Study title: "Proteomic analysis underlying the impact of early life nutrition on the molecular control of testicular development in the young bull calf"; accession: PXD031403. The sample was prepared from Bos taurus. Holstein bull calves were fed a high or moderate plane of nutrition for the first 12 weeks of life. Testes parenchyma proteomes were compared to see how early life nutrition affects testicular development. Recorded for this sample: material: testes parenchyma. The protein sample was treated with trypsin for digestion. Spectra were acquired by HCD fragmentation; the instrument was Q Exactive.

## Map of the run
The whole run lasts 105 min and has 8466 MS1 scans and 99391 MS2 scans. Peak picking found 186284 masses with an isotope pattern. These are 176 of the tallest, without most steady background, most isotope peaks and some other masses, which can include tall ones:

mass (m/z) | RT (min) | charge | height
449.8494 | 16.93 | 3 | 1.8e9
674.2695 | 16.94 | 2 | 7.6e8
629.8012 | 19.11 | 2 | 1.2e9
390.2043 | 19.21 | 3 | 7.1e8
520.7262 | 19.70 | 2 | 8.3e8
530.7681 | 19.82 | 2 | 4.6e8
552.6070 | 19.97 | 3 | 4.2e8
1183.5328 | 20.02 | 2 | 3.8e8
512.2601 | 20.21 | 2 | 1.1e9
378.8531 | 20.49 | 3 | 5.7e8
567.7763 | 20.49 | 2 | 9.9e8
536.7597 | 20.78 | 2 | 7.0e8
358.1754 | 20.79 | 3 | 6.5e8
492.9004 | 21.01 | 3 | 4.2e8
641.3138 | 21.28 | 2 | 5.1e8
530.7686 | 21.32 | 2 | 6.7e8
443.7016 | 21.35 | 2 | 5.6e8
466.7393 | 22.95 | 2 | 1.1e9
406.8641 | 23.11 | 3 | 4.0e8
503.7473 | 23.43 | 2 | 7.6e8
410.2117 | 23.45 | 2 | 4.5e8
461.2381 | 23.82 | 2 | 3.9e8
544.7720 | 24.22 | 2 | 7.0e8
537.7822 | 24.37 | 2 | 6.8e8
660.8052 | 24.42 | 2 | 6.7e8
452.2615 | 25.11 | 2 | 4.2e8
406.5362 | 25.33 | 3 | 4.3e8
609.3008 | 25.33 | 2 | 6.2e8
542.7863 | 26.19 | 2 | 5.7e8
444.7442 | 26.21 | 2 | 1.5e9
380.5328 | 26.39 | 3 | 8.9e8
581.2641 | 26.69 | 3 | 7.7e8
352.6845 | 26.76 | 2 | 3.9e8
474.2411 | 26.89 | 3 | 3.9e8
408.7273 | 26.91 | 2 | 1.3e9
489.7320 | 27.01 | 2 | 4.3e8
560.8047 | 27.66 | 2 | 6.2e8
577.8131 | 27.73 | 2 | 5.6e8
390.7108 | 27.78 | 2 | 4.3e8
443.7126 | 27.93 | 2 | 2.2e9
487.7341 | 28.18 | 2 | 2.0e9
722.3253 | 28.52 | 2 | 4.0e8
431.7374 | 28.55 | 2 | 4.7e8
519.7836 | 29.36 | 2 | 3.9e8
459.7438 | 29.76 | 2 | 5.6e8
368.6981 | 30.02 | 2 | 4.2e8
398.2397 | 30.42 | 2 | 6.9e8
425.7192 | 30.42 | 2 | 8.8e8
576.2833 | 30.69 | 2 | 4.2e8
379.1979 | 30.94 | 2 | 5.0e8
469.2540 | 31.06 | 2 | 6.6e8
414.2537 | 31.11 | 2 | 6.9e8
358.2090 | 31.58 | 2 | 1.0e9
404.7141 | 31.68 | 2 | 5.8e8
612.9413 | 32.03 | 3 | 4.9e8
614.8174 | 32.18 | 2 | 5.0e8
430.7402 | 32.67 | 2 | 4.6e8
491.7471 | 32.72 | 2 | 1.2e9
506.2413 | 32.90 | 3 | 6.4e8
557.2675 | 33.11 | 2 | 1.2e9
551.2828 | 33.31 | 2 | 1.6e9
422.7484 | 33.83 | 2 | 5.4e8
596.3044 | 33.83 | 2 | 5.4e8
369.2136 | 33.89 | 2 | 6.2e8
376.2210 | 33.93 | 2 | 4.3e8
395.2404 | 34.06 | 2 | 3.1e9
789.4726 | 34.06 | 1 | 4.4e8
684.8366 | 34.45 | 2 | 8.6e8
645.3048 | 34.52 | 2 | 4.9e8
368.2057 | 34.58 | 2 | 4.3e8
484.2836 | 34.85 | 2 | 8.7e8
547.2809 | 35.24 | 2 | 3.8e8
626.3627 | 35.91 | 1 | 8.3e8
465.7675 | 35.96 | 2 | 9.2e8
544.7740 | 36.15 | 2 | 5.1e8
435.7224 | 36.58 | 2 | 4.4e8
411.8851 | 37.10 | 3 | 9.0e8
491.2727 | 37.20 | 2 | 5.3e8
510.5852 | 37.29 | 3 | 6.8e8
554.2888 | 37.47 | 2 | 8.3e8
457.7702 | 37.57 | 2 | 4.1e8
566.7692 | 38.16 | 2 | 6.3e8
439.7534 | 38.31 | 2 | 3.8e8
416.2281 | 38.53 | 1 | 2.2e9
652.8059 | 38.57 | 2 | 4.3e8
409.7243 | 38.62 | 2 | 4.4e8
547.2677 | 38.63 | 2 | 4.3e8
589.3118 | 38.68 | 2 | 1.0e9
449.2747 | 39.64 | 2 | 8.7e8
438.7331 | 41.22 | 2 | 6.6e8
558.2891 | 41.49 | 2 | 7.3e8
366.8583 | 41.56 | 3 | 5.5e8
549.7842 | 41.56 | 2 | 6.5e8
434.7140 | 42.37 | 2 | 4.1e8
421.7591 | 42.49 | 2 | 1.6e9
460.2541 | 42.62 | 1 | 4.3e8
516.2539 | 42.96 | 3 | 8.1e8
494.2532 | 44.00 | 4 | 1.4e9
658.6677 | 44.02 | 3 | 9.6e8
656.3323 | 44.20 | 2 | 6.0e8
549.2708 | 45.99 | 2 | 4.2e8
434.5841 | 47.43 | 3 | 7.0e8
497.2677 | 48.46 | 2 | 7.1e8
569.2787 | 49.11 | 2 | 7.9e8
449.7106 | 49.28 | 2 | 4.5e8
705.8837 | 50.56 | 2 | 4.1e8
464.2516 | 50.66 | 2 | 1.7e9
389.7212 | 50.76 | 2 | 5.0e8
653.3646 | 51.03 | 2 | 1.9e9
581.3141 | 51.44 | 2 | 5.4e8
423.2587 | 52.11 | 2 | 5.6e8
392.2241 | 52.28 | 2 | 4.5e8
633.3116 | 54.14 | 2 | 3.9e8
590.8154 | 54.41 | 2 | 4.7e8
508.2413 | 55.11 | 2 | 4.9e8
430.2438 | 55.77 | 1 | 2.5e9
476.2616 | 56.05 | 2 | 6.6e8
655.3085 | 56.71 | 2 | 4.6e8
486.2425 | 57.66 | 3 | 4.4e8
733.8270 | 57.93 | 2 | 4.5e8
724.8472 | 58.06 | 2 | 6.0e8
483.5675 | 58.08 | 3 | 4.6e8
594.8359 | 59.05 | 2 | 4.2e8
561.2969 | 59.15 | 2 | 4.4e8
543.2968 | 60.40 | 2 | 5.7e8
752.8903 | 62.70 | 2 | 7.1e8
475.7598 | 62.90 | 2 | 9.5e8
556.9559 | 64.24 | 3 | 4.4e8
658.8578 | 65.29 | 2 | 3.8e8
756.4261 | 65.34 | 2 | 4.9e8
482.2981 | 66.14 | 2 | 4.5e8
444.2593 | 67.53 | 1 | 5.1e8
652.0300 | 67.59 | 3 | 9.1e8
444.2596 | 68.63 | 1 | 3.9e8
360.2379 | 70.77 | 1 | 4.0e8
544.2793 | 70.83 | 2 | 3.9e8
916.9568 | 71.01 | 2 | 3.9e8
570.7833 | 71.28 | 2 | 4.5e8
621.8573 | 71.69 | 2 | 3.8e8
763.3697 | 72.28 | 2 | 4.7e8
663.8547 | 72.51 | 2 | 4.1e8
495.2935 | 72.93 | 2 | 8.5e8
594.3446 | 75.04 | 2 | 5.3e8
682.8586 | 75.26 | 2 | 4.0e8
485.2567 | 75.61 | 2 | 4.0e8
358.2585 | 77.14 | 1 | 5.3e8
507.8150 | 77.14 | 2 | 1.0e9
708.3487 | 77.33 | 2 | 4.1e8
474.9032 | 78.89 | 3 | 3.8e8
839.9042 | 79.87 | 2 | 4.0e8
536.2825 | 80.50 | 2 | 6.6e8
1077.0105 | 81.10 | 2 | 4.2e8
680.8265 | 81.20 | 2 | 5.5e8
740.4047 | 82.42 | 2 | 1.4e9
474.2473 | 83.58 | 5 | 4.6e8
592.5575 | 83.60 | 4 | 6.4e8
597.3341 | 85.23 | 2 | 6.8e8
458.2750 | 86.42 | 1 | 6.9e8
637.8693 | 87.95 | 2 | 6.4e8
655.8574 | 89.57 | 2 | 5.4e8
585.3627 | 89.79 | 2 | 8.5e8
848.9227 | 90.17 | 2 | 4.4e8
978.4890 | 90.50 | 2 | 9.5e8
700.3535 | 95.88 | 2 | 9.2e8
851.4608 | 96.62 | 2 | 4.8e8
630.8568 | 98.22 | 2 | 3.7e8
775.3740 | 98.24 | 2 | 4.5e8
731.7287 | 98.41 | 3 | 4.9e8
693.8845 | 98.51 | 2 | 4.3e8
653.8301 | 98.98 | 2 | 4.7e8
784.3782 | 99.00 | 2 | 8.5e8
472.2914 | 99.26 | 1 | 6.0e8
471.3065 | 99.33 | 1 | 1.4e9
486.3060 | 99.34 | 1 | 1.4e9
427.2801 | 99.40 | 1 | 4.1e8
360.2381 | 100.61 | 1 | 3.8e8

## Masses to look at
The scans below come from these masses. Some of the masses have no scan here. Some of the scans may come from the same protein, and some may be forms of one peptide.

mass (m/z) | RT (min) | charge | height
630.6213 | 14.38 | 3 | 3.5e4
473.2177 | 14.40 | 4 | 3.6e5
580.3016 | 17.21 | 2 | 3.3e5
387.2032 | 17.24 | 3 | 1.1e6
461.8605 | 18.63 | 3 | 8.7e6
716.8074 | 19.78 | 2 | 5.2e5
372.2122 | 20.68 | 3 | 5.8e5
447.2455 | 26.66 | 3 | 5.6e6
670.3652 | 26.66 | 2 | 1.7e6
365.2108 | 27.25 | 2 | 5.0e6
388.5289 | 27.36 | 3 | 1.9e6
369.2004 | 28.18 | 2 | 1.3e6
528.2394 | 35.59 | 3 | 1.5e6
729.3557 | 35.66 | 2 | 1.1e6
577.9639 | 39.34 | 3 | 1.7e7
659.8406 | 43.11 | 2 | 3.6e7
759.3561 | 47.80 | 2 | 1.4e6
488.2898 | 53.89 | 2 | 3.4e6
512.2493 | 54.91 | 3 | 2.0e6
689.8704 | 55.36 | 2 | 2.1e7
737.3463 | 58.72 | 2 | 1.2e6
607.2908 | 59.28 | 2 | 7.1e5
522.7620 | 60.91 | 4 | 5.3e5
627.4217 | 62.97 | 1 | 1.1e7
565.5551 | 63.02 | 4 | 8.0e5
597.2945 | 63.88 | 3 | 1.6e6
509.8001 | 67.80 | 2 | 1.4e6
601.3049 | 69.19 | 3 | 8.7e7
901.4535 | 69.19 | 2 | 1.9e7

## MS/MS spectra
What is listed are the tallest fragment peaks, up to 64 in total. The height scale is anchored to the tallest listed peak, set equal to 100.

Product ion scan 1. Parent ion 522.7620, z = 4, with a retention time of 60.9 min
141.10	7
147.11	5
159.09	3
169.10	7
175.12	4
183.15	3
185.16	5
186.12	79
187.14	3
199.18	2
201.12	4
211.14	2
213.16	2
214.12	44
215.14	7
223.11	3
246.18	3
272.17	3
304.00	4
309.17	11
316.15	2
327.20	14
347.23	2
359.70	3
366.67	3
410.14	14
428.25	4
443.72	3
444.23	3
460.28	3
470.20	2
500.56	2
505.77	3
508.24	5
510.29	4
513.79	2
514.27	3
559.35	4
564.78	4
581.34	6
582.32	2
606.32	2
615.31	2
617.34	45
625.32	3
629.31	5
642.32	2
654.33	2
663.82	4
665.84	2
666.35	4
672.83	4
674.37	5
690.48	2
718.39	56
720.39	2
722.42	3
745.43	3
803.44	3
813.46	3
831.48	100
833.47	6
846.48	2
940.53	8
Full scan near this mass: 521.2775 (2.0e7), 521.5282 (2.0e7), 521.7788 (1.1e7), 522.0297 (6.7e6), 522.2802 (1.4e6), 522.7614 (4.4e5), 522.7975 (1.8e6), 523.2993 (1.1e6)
Sequence: ERIDTRN[+0.9840]ELESYAYSLK, fairly confident
Protein: Endoplasmic reticulum chaperone BiP (HSPA5, Q0VCX2)
Annotation: 147.11 y(1) | 347.23 y(3) | 510.29 y(4) | 581.34 y(5) | 514.27 b(4) | 615.31 b(5) | 443.72 b(7)^2 | 508.24 b(8)^2 | 564.78 b(9)^2 | 629.31 b(10)^2 | 672.83 b(11)^2 | 663.82 b(11)-H2O^2

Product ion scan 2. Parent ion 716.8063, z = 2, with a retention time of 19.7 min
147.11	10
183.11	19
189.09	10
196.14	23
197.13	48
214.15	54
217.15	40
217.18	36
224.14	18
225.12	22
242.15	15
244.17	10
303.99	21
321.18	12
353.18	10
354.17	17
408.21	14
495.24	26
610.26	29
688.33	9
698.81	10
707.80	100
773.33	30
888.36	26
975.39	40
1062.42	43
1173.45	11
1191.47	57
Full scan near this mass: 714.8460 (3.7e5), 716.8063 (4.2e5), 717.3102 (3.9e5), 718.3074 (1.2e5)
Sequence: QIESSDYDSSSSK, confident
Protein: Inhibitor of growth protein 4 (ING4, Q3T095)
Annotation: 147.11 y(1) | 321.18 y(3) | 408.21 y(4) | 495.24 y(5) | 610.26 y(6) | 773.33 y(7) | 888.36 y(8) | 975.39 y(9) | 1062.42 y(10) | 1191.47 y(11) | 242.15 b(2) | 1173.45 y(11)-H2O | 224.14 b(2)-H2O | 225.12 b(2)-NH3 | 353.18 b(3)-H2O | 354.17 b(3)-NH3 | 214.15 a(2) | 707.80 precursor-H2O^2

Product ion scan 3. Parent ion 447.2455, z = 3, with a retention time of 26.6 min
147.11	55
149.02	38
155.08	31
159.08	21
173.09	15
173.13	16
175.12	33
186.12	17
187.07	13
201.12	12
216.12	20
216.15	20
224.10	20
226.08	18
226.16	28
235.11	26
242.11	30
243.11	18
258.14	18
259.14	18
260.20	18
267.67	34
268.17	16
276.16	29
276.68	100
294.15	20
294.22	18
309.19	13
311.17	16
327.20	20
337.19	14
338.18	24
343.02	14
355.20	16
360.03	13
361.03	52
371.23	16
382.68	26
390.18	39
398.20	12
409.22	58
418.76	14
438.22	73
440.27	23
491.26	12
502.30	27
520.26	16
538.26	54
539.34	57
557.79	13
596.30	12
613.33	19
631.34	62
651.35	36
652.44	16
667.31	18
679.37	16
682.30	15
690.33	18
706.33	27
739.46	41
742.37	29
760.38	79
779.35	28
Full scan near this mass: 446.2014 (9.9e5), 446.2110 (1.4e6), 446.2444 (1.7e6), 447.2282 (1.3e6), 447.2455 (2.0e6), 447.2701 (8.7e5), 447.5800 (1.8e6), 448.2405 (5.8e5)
Sequence: PKPGSIEENQLK, confident
Protein: L-caldesmon (Q8HYY3)
Annotation: 147.11 y(1) | 260.20 y(2) | 502.30 y(4) | 631.34 y(5) | 760.38 y(6) | 557.79 y(10)^2 | 226.16 b(2) | 371.23 y(3)-NH3 | 613.33 y(5)-H2O | 742.37 y(6)-H2O | 224.10 internal PGS-H2O | 242.11 internal PGS | 258.14 internal GSI

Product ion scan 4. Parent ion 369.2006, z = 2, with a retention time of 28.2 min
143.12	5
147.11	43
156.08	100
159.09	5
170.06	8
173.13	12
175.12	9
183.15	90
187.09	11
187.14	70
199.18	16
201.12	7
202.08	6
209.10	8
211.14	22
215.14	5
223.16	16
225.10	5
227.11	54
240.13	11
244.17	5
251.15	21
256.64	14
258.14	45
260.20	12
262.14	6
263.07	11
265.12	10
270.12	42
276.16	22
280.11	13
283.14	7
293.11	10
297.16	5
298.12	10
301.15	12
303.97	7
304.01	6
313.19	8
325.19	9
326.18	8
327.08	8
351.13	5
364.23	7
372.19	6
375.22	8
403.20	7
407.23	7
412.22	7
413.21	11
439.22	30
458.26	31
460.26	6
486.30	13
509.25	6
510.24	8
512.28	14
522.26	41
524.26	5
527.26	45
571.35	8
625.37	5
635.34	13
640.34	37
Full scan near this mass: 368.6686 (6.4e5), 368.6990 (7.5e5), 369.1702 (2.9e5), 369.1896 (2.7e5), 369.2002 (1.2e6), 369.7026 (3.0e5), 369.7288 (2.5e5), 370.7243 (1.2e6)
Sequence: PLNSVAH, confident
Protein: U6 snRNA-associated Sm-like protein LSm8 (LSM8, Q3ZCE0)
Annotation: 156.08 y(1) | 227.11 y(2) | 326.18 y(3) | 413.21 y(4) | 527.26 y(5) | 640.34 y(6) | 211.14 b(2) | 325.19 b(3) | 412.22 b(4) | 209.10 y(2)-H2O | 509.25 y(5)-H2O | 510.24 y(5)-NH3 | 183.15 a(2) | 240.13 internal SVA-H2O | 258.14 internal SVA | 283.14 internal NSV-H2O | 301.15 internal NSV | 372.19 internal NSVA

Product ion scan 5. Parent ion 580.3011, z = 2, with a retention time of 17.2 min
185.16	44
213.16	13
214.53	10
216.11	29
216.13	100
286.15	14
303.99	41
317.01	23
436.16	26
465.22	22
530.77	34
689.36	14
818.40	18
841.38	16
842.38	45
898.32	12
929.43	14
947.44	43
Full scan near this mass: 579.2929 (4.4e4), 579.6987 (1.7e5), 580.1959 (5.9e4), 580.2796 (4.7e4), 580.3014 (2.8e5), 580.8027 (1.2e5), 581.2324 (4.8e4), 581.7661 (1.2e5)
Sequence: VLEEEEQRK, confident
Protein: L-caldesmon (Q8HYY3)
Annotation: 689.36 y(5) | 818.40 y(6) | 947.44 y(7) | 530.77 y(8)^2 | 213.16 b(2) | 929.43 y(7)-H2O | 465.22 y(7)-H2O^2 | 185.16 a(2)

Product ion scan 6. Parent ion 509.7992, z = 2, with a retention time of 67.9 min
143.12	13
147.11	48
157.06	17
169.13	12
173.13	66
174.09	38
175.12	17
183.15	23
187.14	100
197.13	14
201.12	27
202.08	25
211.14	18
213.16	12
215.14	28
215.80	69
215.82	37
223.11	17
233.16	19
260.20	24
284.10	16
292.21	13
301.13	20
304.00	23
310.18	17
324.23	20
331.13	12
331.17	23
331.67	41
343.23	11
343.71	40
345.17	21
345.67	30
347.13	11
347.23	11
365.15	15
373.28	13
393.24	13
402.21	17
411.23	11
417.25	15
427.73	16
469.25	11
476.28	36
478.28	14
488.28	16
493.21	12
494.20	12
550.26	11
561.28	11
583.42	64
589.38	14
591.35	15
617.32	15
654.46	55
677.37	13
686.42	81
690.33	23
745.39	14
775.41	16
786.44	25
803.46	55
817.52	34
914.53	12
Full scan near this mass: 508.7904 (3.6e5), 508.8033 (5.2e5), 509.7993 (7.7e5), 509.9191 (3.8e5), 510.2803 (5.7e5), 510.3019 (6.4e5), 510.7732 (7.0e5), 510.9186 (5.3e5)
Sequence: NSYAPLLLK, confident
Protein: NPC intracellular cholesterol transporter 1 (NPC1, A0A3Q1NDF8)
Annotation: 147.11 y(1) | 260.20 y(2) | 373.28 y(3) | 583.42 y(5) | 292.21 y(5)^2 | 654.46 y(6) | 817.52 y(7) | 202.08 b(2) | 365.15 b(3) | 347.13 b(3)-H2O | 174.09 a(2) | 324.23 internal PLL

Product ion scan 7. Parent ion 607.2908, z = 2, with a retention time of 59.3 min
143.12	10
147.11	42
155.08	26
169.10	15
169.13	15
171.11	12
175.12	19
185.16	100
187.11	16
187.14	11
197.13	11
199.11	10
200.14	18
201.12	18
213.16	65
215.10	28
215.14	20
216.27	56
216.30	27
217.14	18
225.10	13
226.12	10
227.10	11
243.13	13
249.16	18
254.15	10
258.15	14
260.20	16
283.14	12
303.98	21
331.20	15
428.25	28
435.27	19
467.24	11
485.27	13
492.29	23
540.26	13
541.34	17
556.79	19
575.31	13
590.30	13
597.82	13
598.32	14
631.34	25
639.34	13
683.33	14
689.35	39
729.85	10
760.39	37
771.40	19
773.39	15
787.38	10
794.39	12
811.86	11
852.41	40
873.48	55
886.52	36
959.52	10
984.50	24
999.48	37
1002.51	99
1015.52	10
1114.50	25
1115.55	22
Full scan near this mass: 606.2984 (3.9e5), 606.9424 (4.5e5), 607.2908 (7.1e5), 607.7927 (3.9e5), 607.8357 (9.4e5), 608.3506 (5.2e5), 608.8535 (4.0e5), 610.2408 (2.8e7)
Sequence: VDFYNADELK, confident
Protein: LARGE xylosyl- and glucuronyltransferase 1 (LARGE1, E1BDI0)
Annotation: 147.11 y(1) | 260.20 y(2) | 575.31 y(5) | 689.35 y(6) | 852.41 y(7) | 999.48 y(8) | 1114.50 y(9) | 215.10 b(2) | 187.11 a(2)

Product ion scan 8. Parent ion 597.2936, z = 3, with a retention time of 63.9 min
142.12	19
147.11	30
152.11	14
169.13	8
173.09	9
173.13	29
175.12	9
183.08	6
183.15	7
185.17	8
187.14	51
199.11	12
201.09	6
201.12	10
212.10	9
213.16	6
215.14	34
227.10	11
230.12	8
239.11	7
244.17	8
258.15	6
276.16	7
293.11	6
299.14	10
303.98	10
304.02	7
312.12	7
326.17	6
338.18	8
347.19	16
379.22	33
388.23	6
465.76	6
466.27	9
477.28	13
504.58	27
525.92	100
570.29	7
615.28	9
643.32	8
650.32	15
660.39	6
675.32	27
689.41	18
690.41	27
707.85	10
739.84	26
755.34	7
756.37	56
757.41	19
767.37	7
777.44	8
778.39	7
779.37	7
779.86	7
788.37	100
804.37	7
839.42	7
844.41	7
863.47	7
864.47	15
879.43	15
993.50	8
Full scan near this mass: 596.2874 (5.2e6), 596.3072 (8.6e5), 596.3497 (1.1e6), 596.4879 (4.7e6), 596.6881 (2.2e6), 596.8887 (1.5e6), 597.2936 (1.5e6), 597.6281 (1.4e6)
Sequence: LTPEEIERM[+15.9949]VNDAEK, fairly confident
Protein: Endoplasmic reticulum chaperone BiP (HSPA5, Q0VCX2)
Annotation: 147.11 y(1) | 276.16 y(2) | 347.19 y(3) | 739.84 y(12)^2 | 788.37 y(13)^2 | 525.92 y(13)^3 | 215.14 b(2) | 258.15 y(2)-H2O | 707.85 y(12)-CH4SO^2 | 756.37 y(13)-CH4SO^2 | 779.37 y(13)-H2O^2 | 779.86 y(13)-NH3^2 | 187.14 a(2)

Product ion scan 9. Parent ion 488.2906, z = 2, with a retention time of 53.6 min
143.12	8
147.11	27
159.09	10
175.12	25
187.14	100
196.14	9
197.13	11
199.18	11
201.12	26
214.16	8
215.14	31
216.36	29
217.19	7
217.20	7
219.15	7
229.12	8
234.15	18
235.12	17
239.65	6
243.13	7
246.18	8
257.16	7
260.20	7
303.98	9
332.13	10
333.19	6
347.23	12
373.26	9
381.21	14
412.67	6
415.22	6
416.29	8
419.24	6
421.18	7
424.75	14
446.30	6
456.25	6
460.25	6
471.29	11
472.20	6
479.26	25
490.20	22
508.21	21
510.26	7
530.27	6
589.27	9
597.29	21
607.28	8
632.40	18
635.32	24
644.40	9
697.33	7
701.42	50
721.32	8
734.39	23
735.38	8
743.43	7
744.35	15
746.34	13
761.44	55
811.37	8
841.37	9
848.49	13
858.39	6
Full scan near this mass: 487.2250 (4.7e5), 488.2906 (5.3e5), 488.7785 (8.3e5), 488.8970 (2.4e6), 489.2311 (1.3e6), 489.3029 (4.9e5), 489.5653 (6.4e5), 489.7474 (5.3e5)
Sequence: TLESVVLSK, confident
Protein: DNA mismatch repair protein Msh2 (MSH2, Q3MHE4)
Annotation: 147.11 y(1) | 234.15 y(2) | 347.23 y(3) | 446.30 y(4) | 632.40 y(6) | 761.44 y(7) | 215.14 b(2) | 743.43 y(7)-H2O | 197.13 b(2)-H2O | 187.14 a(2) | 415.22 internal ESVV
Looks chimeric with: GAFGEVAVVK, 2+, precursor 488.78. Ions: 246.18 y(2) | 416.29 y(4) | 644.40 y(6) | 701.42 y(7) | 848.49 y(8)

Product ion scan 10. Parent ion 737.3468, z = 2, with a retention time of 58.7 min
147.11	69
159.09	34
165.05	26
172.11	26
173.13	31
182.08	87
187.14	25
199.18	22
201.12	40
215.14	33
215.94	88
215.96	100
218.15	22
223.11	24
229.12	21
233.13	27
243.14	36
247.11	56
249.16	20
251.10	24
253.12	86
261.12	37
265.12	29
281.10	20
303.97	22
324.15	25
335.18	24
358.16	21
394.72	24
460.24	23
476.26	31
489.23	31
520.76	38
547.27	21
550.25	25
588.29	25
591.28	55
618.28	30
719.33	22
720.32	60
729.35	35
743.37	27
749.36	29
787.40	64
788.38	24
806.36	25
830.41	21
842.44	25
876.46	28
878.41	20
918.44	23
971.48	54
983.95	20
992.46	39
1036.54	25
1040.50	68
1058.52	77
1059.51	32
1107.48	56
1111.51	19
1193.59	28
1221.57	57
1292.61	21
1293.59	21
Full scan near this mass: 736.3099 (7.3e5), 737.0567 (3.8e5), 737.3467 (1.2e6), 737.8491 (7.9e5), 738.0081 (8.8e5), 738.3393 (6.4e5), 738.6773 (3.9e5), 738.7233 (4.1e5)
Sequence: IDTRNELESYAY, confident
Protein: Endoplasmic reticulum chaperone BiP (HSPA5, Q0VCX2)
Annotation: 182.08 y(1) | 253.12 y(2) | 229.12 b(2) | 729.35 b(6) | 842.44 b(7) | 971.48 b(8) | 1058.52 b(9) | 1221.57 b(10) | 1292.61 b(11) | 1040.50 b(9)-H2O | 520.76 b(9)-H2O^2 | 201.12 a(2)

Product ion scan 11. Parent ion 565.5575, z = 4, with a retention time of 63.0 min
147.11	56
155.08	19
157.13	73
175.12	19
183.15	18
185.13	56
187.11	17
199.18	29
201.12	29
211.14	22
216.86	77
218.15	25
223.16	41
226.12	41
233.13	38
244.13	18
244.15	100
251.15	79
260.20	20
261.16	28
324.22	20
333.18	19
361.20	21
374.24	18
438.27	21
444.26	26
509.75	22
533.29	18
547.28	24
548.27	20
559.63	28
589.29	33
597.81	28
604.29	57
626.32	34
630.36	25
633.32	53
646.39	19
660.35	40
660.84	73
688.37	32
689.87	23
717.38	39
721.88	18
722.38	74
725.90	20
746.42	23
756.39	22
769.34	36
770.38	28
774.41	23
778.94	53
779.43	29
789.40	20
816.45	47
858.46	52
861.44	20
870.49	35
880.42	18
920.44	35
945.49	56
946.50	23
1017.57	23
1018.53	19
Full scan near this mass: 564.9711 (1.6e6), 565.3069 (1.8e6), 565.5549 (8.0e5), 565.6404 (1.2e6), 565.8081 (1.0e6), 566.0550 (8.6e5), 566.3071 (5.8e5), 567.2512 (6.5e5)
Sequence: IINEPTAAAIAYGLDKREGEK, fairly confident
Protein: Endoplasmic reticulum chaperone BiP (HSPA5, Q0VCX2)
Annotation: 147.11 y(1) | 333.18 y(3) | 746.42 y(6) | 861.44 y(7) | 597.81 y(10)^2 | 633.32 y(11)^2 | 689.87 y(12)^2 | 589.29 y(10)-NH3^2 | 722.38 b(7)-NH3 | 199.18 a(2)

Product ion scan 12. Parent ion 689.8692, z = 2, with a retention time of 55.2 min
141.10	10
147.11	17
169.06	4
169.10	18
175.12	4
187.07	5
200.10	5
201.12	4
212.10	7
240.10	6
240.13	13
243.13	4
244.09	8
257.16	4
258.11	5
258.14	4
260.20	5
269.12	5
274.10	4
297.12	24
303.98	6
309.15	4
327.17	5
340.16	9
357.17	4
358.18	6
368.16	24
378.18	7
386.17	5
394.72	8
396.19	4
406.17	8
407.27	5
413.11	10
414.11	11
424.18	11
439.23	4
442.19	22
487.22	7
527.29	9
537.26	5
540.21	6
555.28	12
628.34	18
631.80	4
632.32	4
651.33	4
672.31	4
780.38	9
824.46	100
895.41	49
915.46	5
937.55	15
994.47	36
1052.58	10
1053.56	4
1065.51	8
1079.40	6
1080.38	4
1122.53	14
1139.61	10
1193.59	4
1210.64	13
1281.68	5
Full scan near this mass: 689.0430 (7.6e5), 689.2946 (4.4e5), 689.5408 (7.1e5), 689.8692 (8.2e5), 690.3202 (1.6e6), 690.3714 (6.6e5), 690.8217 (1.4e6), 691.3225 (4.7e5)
Sequence: PAASDLPVPAEGVR, confident
Protein: L-caldesmon (Q8HYY3)
Annotation: 175.12 y(1) | 628.34 y(6) | 824.46 y(8) | 937.55 y(9) | 1052.58 y(10) | 1139.61 y(11) | 1210.64 y(12) | 1281.68 y(13) | 169.10 b(2) | 240.13 b(3) | 327.17 b(4) | 442.19 b(5) | 555.28 b(6) | 257.16 y(2)-NH3 | 309.15 b(4)-H2O | 424.18 b(5)-H2O | 537.26 b(6)-H2O | 141.10 a(2) | 527.29 a(6) | 169.06 internal EG-H2O | 187.07 internal EG | 240.10 internal AEG-H2O | 258.11 internal AEG | 274.10 internal ASD | 357.17 internal AEGV | 407.27 internal LPVP

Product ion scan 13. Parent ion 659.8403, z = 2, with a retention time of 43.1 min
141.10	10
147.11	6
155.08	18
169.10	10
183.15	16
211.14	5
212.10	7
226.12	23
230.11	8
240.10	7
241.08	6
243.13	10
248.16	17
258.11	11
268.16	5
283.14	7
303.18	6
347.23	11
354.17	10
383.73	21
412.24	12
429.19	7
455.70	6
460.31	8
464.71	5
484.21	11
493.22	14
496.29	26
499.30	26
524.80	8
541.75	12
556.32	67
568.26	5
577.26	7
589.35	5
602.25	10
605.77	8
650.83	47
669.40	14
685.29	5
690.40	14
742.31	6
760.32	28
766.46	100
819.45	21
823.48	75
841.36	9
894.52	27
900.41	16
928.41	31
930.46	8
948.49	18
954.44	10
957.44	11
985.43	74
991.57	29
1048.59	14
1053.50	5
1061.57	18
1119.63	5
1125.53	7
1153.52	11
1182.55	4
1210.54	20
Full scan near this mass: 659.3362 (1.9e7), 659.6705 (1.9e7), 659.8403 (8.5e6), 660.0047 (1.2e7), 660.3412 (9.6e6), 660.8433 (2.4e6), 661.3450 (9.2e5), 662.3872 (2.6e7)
Sequence: QELEETEIVTK, confident
Protein: L-caldesmon (Q8HYY3)
Annotation: 147.11 y(1) | 248.16 y(2) | 347.23 y(3) | 460.31 y(4) | 589.35 y(5) | 690.40 y(6) | 819.45 y(7) | 948.49 y(8) | 1061.57 y(9) | 258.11 b(2) | 240.10 b(2)-H2O | 241.08 b(2)-NH3 | 354.17 b(3)-NH3 | 841.36 b(7)-H2O | 954.44 b(8)-H2O | 1053.50 b(9)-H2O | 230.11 a(2) | 650.83 precursor-H2O^2
Looks chimeric with: SGDRGETGPAGPAGPIGPVGAR, 3+, precursor 659.34. Ions: 303.18 y(3) | 499.30 y(5) | 556.32 y(6) | 602.25 b(6) | 669.40 y(7) | 760.32 b(8) | 766.46 y(8) | 823.48 y(9) | 894.52 y(10) | 928.41 b(10) | 985.43 b(11) | 991.57 y(11) | 1048.59 y(12) | 1153.52 b(13) | 1210.54 b(14)

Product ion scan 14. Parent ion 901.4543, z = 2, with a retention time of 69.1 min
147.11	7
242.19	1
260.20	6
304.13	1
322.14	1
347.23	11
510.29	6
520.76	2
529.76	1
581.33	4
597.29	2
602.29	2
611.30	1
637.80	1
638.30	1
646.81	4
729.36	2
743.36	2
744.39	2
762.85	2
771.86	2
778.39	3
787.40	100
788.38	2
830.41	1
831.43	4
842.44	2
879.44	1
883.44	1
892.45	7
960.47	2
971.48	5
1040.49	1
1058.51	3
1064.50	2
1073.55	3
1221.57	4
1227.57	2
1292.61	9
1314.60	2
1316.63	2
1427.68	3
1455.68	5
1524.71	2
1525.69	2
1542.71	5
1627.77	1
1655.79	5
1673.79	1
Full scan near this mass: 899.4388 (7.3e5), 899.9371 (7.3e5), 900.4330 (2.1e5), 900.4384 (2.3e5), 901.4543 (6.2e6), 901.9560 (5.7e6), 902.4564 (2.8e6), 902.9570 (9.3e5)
Compared with scan 10, this peptide measures about 328.21 Da heavier. Shared peaks include scan 10's b(6), b(7), b(8), b(9), b(10) and b(11). Moved by the same mass: scan 10's y(1) to 510.29 (y(4) here), y(2) to 581.33 (y(5) here).
Sequence: IDTRNELESYAYSLK, confident
Protein: Endoplasmic reticulum chaperone BiP (HSPA5, Q0VCX2)
Annotation: 147.11 y(1) | 260.20 y(2) | 347.23 y(3) | 510.29 y(4) | 581.33 y(5) | 744.39 y(6) | 831.43 y(7) | 960.47 y(8) | 1073.55 y(9) | 1316.63 y(11) | 787.40 y(13)^2 | 729.36 b(6) | 842.44 b(7) | 971.48 b(8) | 1058.51 b(9) | 529.76 b(9)^2 | 1221.57 b(10) | 611.30 b(10)^2 | 1292.61 b(11) | 646.81 b(11)^2 | 1455.68 b(12) | 1542.71 b(13) | 771.86 b(13)^2 | 1655.79 b(14) | 242.19 y(2)-H2O | 778.39 y(13)-H2O^2 | 1040.49 b(9)-H2O | 520.76 b(9)-H2O^2 | 602.29 b(10)-H2O^2 | 637.80 b(11)-H2O^2 | 638.30 b(11)-NH3^2 | 1524.71 b(13)-H2O | 1525.69 b(13)-NH3 | 762.85 b(13)-H2O^2 | 1427.68 a(12) | 892.45 precursor-H2O^2 | 304.13 internal SYA-H2O | 322.14 internal SYA

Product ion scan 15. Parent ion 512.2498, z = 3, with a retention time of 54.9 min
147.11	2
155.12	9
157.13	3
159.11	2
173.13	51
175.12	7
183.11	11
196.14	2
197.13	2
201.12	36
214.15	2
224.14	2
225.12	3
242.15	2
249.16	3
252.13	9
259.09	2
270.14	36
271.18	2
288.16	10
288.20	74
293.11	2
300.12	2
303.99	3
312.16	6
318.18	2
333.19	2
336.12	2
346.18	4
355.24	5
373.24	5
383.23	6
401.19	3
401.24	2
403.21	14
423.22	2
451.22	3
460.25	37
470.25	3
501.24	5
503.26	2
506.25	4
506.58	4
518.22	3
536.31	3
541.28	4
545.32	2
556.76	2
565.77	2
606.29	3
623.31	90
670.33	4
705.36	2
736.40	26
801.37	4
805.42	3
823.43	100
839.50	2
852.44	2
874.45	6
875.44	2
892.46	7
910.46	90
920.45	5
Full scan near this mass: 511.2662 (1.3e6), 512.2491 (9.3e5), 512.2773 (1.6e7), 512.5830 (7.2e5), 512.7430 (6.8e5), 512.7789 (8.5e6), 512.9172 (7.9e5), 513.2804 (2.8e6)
Sequence: QLYESLMEAHASR, fairly confident
Protein: Protein MIX23 (MIX23, A4FUI1)
Annotation: 175.12 y(1) | 333.19 y(3) | 470.25 y(4) | 541.28 y(5) | 670.33 y(6) | 801.37 y(7) | 401.19 y(7)^2 | 501.24 y(9)^2 | 565.77 y(10)^2 | 242.15 b(2) | 556.76 y(10)-H2O^2 | 224.14 b(2)-H2O | 225.12 b(2)-NH3 | 214.15 a(2) | 506.25 precursor-H2O^3 | 506.58 precursor-H2O^3 isotope

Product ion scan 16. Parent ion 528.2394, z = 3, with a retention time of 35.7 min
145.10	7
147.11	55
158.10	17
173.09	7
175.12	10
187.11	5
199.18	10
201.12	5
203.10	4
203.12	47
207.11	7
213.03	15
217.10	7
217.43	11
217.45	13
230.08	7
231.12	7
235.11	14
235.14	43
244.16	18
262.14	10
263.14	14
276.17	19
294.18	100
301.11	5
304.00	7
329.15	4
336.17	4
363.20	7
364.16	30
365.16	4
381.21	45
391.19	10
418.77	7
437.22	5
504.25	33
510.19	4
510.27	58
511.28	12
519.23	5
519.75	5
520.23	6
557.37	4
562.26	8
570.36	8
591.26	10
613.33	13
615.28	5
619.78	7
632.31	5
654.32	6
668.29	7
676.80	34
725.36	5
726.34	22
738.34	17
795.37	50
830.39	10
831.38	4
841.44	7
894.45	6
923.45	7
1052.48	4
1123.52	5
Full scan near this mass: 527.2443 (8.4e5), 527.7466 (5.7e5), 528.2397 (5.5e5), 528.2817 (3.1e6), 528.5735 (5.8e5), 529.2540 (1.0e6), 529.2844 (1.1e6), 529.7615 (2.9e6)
Sequence: MVNDAEK[+57.0215]FAEEDK, fairly confident
Protein: Endoplasmic reticulum chaperone BiP (HSPA5, Q0VCX2)
Annotation: 147.11 y(1) | 262.14 y(2) | 520.23 y(4) | 591.26 y(5) | 738.34 y(6) | 923.45 y(7) | 1123.52 y(9) | 562.26 y(9)^2 | 619.78 y(10)^2 | 676.80 y(11)^2 | 726.34 y(12)^2 | 231.12 b(2) | 668.29 y(11)-NH3^2 | 203.12 a(2) | 301.11 internal NDA | 329.15 internal VND

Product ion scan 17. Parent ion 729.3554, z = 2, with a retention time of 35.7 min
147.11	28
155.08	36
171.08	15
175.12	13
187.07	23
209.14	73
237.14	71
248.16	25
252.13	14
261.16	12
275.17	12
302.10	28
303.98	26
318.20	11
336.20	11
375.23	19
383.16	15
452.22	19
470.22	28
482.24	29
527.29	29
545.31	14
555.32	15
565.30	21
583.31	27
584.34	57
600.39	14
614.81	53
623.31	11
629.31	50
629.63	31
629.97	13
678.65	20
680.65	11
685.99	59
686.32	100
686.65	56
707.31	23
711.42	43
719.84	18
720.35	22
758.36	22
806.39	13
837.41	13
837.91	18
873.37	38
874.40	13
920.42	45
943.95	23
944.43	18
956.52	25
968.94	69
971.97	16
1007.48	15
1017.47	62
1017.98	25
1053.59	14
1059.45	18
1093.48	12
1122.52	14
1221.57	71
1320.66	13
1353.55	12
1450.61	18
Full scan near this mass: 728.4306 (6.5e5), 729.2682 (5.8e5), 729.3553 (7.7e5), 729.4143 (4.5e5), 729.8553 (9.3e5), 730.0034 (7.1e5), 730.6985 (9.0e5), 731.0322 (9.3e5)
Sequence: HVVDNSGEWSVTK, confident
Protein: Dephospho-CoA kinase domain-containing protein (DCAKD, A0A452DI42)
Annotation: 147.11 y(1) | 248.16 y(2) | 1007.48 y(9) | 1122.52 y(10) | 1221.57 y(11) | 1320.66 y(12) | 237.14 b(2) | 336.20 b(3) | 318.20 b(3)-H2O | 1093.48 b(10)-H2O | 209.14 a(2) | 720.35 precursor-H2O^2

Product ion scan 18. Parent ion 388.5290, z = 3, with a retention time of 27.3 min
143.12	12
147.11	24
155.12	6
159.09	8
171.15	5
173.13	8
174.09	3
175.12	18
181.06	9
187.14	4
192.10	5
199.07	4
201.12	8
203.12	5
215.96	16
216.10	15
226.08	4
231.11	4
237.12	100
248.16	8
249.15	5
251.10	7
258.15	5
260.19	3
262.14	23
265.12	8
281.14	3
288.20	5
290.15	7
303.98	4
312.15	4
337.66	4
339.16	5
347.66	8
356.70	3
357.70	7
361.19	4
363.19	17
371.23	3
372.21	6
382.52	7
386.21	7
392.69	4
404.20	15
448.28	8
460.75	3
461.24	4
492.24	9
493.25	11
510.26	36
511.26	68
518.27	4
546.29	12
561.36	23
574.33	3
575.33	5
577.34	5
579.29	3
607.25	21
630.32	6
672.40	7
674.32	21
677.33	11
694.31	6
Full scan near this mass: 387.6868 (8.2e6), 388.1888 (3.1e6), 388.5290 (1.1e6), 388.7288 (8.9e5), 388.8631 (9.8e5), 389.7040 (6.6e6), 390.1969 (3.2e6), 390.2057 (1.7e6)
Sequence: QDILDEM[+15.9949]RK, fairly confident
Protein: Protein enabled homolog (ENAH, F1N214)
Annotation: 147.11 y(1) | 579.29 y(4) | 290.15 y(4)^2 | 694.31 y(5) | 347.66 y(5)^2 | 404.20 y(6)^2 | 460.75 y(7)^2 | 281.14 y(4)-H2O^2 | 630.32 y(5)-CH4SO | 372.21 y(6)-CH4SO^2 | 226.08 b(2)-H2O | 339.16 b(3)-H2O | 216.10 a(2) | 382.52 precursor-H2O^3 | 461.24 y(7)^2 isotope

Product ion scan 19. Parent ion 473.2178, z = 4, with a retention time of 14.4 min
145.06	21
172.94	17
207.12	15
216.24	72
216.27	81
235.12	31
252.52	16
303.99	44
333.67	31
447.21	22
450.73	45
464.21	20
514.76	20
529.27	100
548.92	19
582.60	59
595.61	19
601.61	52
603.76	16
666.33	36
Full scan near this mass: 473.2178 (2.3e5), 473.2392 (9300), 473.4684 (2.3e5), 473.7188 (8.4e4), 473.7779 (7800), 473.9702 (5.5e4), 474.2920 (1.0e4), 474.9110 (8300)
Sequence: SGTERDDTGAPHHPQER, fairly confident
Protein: HEAT repeat-containing protein 6 (HEATR6, E1BHR5)
Annotation: 529.27 y(4) | 666.33 y(5) | 333.67 y(5)^2 | 450.73 y(7)^2 | 514.76 y(9)^2 | 548.92 y(14)^3 | 582.60 y(15)^3 | 601.61 y(16)^3 | 145.06 b(2) | 603.76 b(12)-H2O^2 | 235.12 internal PH

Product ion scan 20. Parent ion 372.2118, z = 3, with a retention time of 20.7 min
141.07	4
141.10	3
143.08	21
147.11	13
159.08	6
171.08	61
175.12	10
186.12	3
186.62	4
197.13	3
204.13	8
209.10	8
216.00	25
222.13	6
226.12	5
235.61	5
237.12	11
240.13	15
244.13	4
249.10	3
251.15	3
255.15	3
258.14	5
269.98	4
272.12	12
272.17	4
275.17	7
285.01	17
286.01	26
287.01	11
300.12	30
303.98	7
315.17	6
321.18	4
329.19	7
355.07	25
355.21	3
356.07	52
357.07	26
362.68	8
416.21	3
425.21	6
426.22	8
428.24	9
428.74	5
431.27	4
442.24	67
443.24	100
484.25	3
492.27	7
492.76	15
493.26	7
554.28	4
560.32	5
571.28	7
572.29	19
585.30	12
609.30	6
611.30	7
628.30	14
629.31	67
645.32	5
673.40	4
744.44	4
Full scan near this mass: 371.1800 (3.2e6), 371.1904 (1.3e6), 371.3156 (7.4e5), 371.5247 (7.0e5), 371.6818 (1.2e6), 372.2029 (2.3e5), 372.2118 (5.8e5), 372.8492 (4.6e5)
Sequence: LQEALERQK, fairly confident
Protein: L-caldesmon (Q8HYY3)
Annotation: 147.11 y(1) | 275.17 y(2) | 431.27 y(3) | 560.32 y(4) | 673.40 y(5) | 744.44 y(6) | 258.14 y(2)-NH3 | 428.24 y(7)-H2O^2 | 492.27 y(8)-H2O^2 | 492.76 y(8)-NH3^2

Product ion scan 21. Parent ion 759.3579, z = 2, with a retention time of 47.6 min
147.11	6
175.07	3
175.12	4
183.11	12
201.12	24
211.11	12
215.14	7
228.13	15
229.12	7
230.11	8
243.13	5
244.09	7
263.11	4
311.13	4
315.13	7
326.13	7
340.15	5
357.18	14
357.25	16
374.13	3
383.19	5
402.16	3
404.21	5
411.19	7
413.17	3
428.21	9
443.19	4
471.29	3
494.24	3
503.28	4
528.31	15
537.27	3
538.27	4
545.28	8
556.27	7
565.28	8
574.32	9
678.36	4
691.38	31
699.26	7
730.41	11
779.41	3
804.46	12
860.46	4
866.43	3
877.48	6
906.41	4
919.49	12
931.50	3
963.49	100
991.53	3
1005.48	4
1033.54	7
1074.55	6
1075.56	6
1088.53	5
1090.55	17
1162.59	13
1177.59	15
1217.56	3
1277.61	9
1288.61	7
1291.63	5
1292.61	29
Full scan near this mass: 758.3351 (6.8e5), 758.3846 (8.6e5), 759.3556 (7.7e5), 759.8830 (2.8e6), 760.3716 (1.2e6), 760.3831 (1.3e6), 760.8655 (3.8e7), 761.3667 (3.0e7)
Sequence: TQAEGDDEAALLER, tentative
Protein: L-caldesmon (Q8HYY3), if the peptide is right
Annotation: 175.12 y(1) | 1088.53 y(10) | 1217.56 y(11) | 1288.61 y(12) | 230.11 b(2) | 413.17 b(4)-NH3 | 699.26 b(7)-H2O

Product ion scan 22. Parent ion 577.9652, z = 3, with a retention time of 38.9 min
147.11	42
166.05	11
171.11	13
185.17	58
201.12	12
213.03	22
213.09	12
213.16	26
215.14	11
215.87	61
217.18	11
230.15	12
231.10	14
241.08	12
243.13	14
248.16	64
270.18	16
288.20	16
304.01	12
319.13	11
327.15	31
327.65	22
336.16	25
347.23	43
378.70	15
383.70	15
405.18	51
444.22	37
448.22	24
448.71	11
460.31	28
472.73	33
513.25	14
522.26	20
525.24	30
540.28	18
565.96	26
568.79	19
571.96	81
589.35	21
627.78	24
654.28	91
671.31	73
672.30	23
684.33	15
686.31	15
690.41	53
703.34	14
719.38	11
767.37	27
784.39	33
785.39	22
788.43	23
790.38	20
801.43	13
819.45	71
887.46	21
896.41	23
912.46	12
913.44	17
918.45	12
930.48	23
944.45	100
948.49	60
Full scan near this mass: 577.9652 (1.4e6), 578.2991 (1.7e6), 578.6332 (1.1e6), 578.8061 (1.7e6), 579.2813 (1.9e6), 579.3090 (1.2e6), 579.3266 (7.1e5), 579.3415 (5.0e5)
Relative to scan 13, the neutral mass is about 413.21 Da heavier. Recurring here: that scan's y(1), y(2), y(3), y(4), y(5), y(6), y(7) and y(8). Shifted by that mass: scan 13's b(2) to 671.31 (b(5) here).
Sequence: QERQELEETEIVTK, confident
Protein: L-caldesmon (Q8HYY3)
Annotation: 147.11 y(1) | 248.16 y(2) | 347.23 y(3) | 460.31 y(4) | 589.35 y(5) | 690.41 y(6) | 819.45 y(7) | 948.49 y(8) | 671.31 b(5) | 336.16 b(5)^2 | 784.39 b(6) | 913.44 b(7) | 230.15 y(2)-H2O | 801.43 y(7)-H2O | 930.48 y(8)-H2O | 241.08 b(2)-NH3 | 525.24 b(4)-NH3 | 654.28 b(5)-NH3 | 327.15 b(5)-H2O^2 | 327.65 b(5)-NH3^2 | 767.37 b(6)-NH3 | 383.70 b(6)-H2O^2 | 896.41 b(7)-NH3 | 448.22 b(7)-H2O^2 | 448.71 b(7)-NH3^2 | 627.78 b(10)-H2O^2 | 684.33 b(11)-H2O^2 | 571.96 precursor-H2O^3 | 185.17 internal IV-CO | 201.12 internal VT | 213.09 internal ET-H2O | 213.16 internal IV | 215.14 internal EL-CO | 231.10 internal ET | 243.13 internal EL

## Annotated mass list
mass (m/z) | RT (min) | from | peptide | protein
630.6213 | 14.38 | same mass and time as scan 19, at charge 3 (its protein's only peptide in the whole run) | SGTERDDTGAPHHPQER | HEATR6 (rests on one peptide)
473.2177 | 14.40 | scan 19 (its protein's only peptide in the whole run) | SGTERDDTGAPHHPQER | HEATR6 (rests on one peptide)
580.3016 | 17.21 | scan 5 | VLEEEEQRK | L-caldesmon (Q8HYY3)
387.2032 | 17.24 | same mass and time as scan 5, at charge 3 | VLEEEEQRK | L-caldesmon (Q8HYY3)
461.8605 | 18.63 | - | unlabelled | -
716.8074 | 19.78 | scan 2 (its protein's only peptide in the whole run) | QIESSDYDSSSSK | ING4 (rests on one peptide)
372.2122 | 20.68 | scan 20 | LQEALERQK | L-caldesmon (Q8HYY3)
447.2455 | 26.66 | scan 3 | PKPGSIEENQLK | L-caldesmon (Q8HYY3)
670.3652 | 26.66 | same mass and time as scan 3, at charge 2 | PKPGSIEENQLK | L-caldesmon (Q8HYY3)
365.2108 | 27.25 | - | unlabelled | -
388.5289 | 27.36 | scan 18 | QDILDEM[+15.9949]RK | ENAH
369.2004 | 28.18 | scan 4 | PLNSVAH | LSM8
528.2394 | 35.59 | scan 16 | MVNDAEK[+57.0215]FAEEDK | HSPA5
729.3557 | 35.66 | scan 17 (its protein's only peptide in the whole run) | HVVDNSGEWSVTK | DCAKD (rests on one peptide)
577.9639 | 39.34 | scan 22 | QERQELEETEIVTK | L-caldesmon (Q8HYY3)
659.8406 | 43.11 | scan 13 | QELEETEIVTK | L-caldesmon (Q8HYY3)
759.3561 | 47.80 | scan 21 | TQAEGDDEAALLER (uncertain) | L-caldesmon (Q8HYY3), if the peptide is right
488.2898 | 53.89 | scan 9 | TLESVVLSK | MSH2
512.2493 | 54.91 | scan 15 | QLYESLMEAHASR | MIX23
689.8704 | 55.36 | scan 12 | PAASDLPVPAEGVR | L-caldesmon (Q8HYY3)
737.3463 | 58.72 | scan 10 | IDTRNELESYAY | HSPA5
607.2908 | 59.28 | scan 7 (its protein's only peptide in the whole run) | VDFYNADELK | LARGE1 (rests on one peptide)
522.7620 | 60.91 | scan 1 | ERIDTRN[+0.9840]ELESYAYSLK | HSPA5
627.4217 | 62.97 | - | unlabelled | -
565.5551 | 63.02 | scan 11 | IINEPTAAAIAYGLDKREGEK | HSPA5
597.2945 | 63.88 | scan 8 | LTPEEIERM[+15.9949]VNDAEK | HSPA5
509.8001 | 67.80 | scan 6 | NSYAPLLLK | NPC1
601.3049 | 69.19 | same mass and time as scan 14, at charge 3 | IDTRNELESYAYSLK | HSPA5
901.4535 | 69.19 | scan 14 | IDTRNELESYAYSLK | HSPA5

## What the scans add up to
- Scans 1, 8, 10, 11, 14 and 16: 6 peptides of Endoplasmic reticulum chaperone BiP (HSPA5, Q0VCX2). These scans cover residues 199-219, 534-554 and 558-574 of its 655 residues.
- Scans 3, 5, 12, 13, 20 and 22: 6 peptides of L-caldesmon (Q8HYY3). These scans cover residues 111-119, 157-170, 198-209, 321-329 and 439-452 of its 535 residues. Scan 21 may belong here too.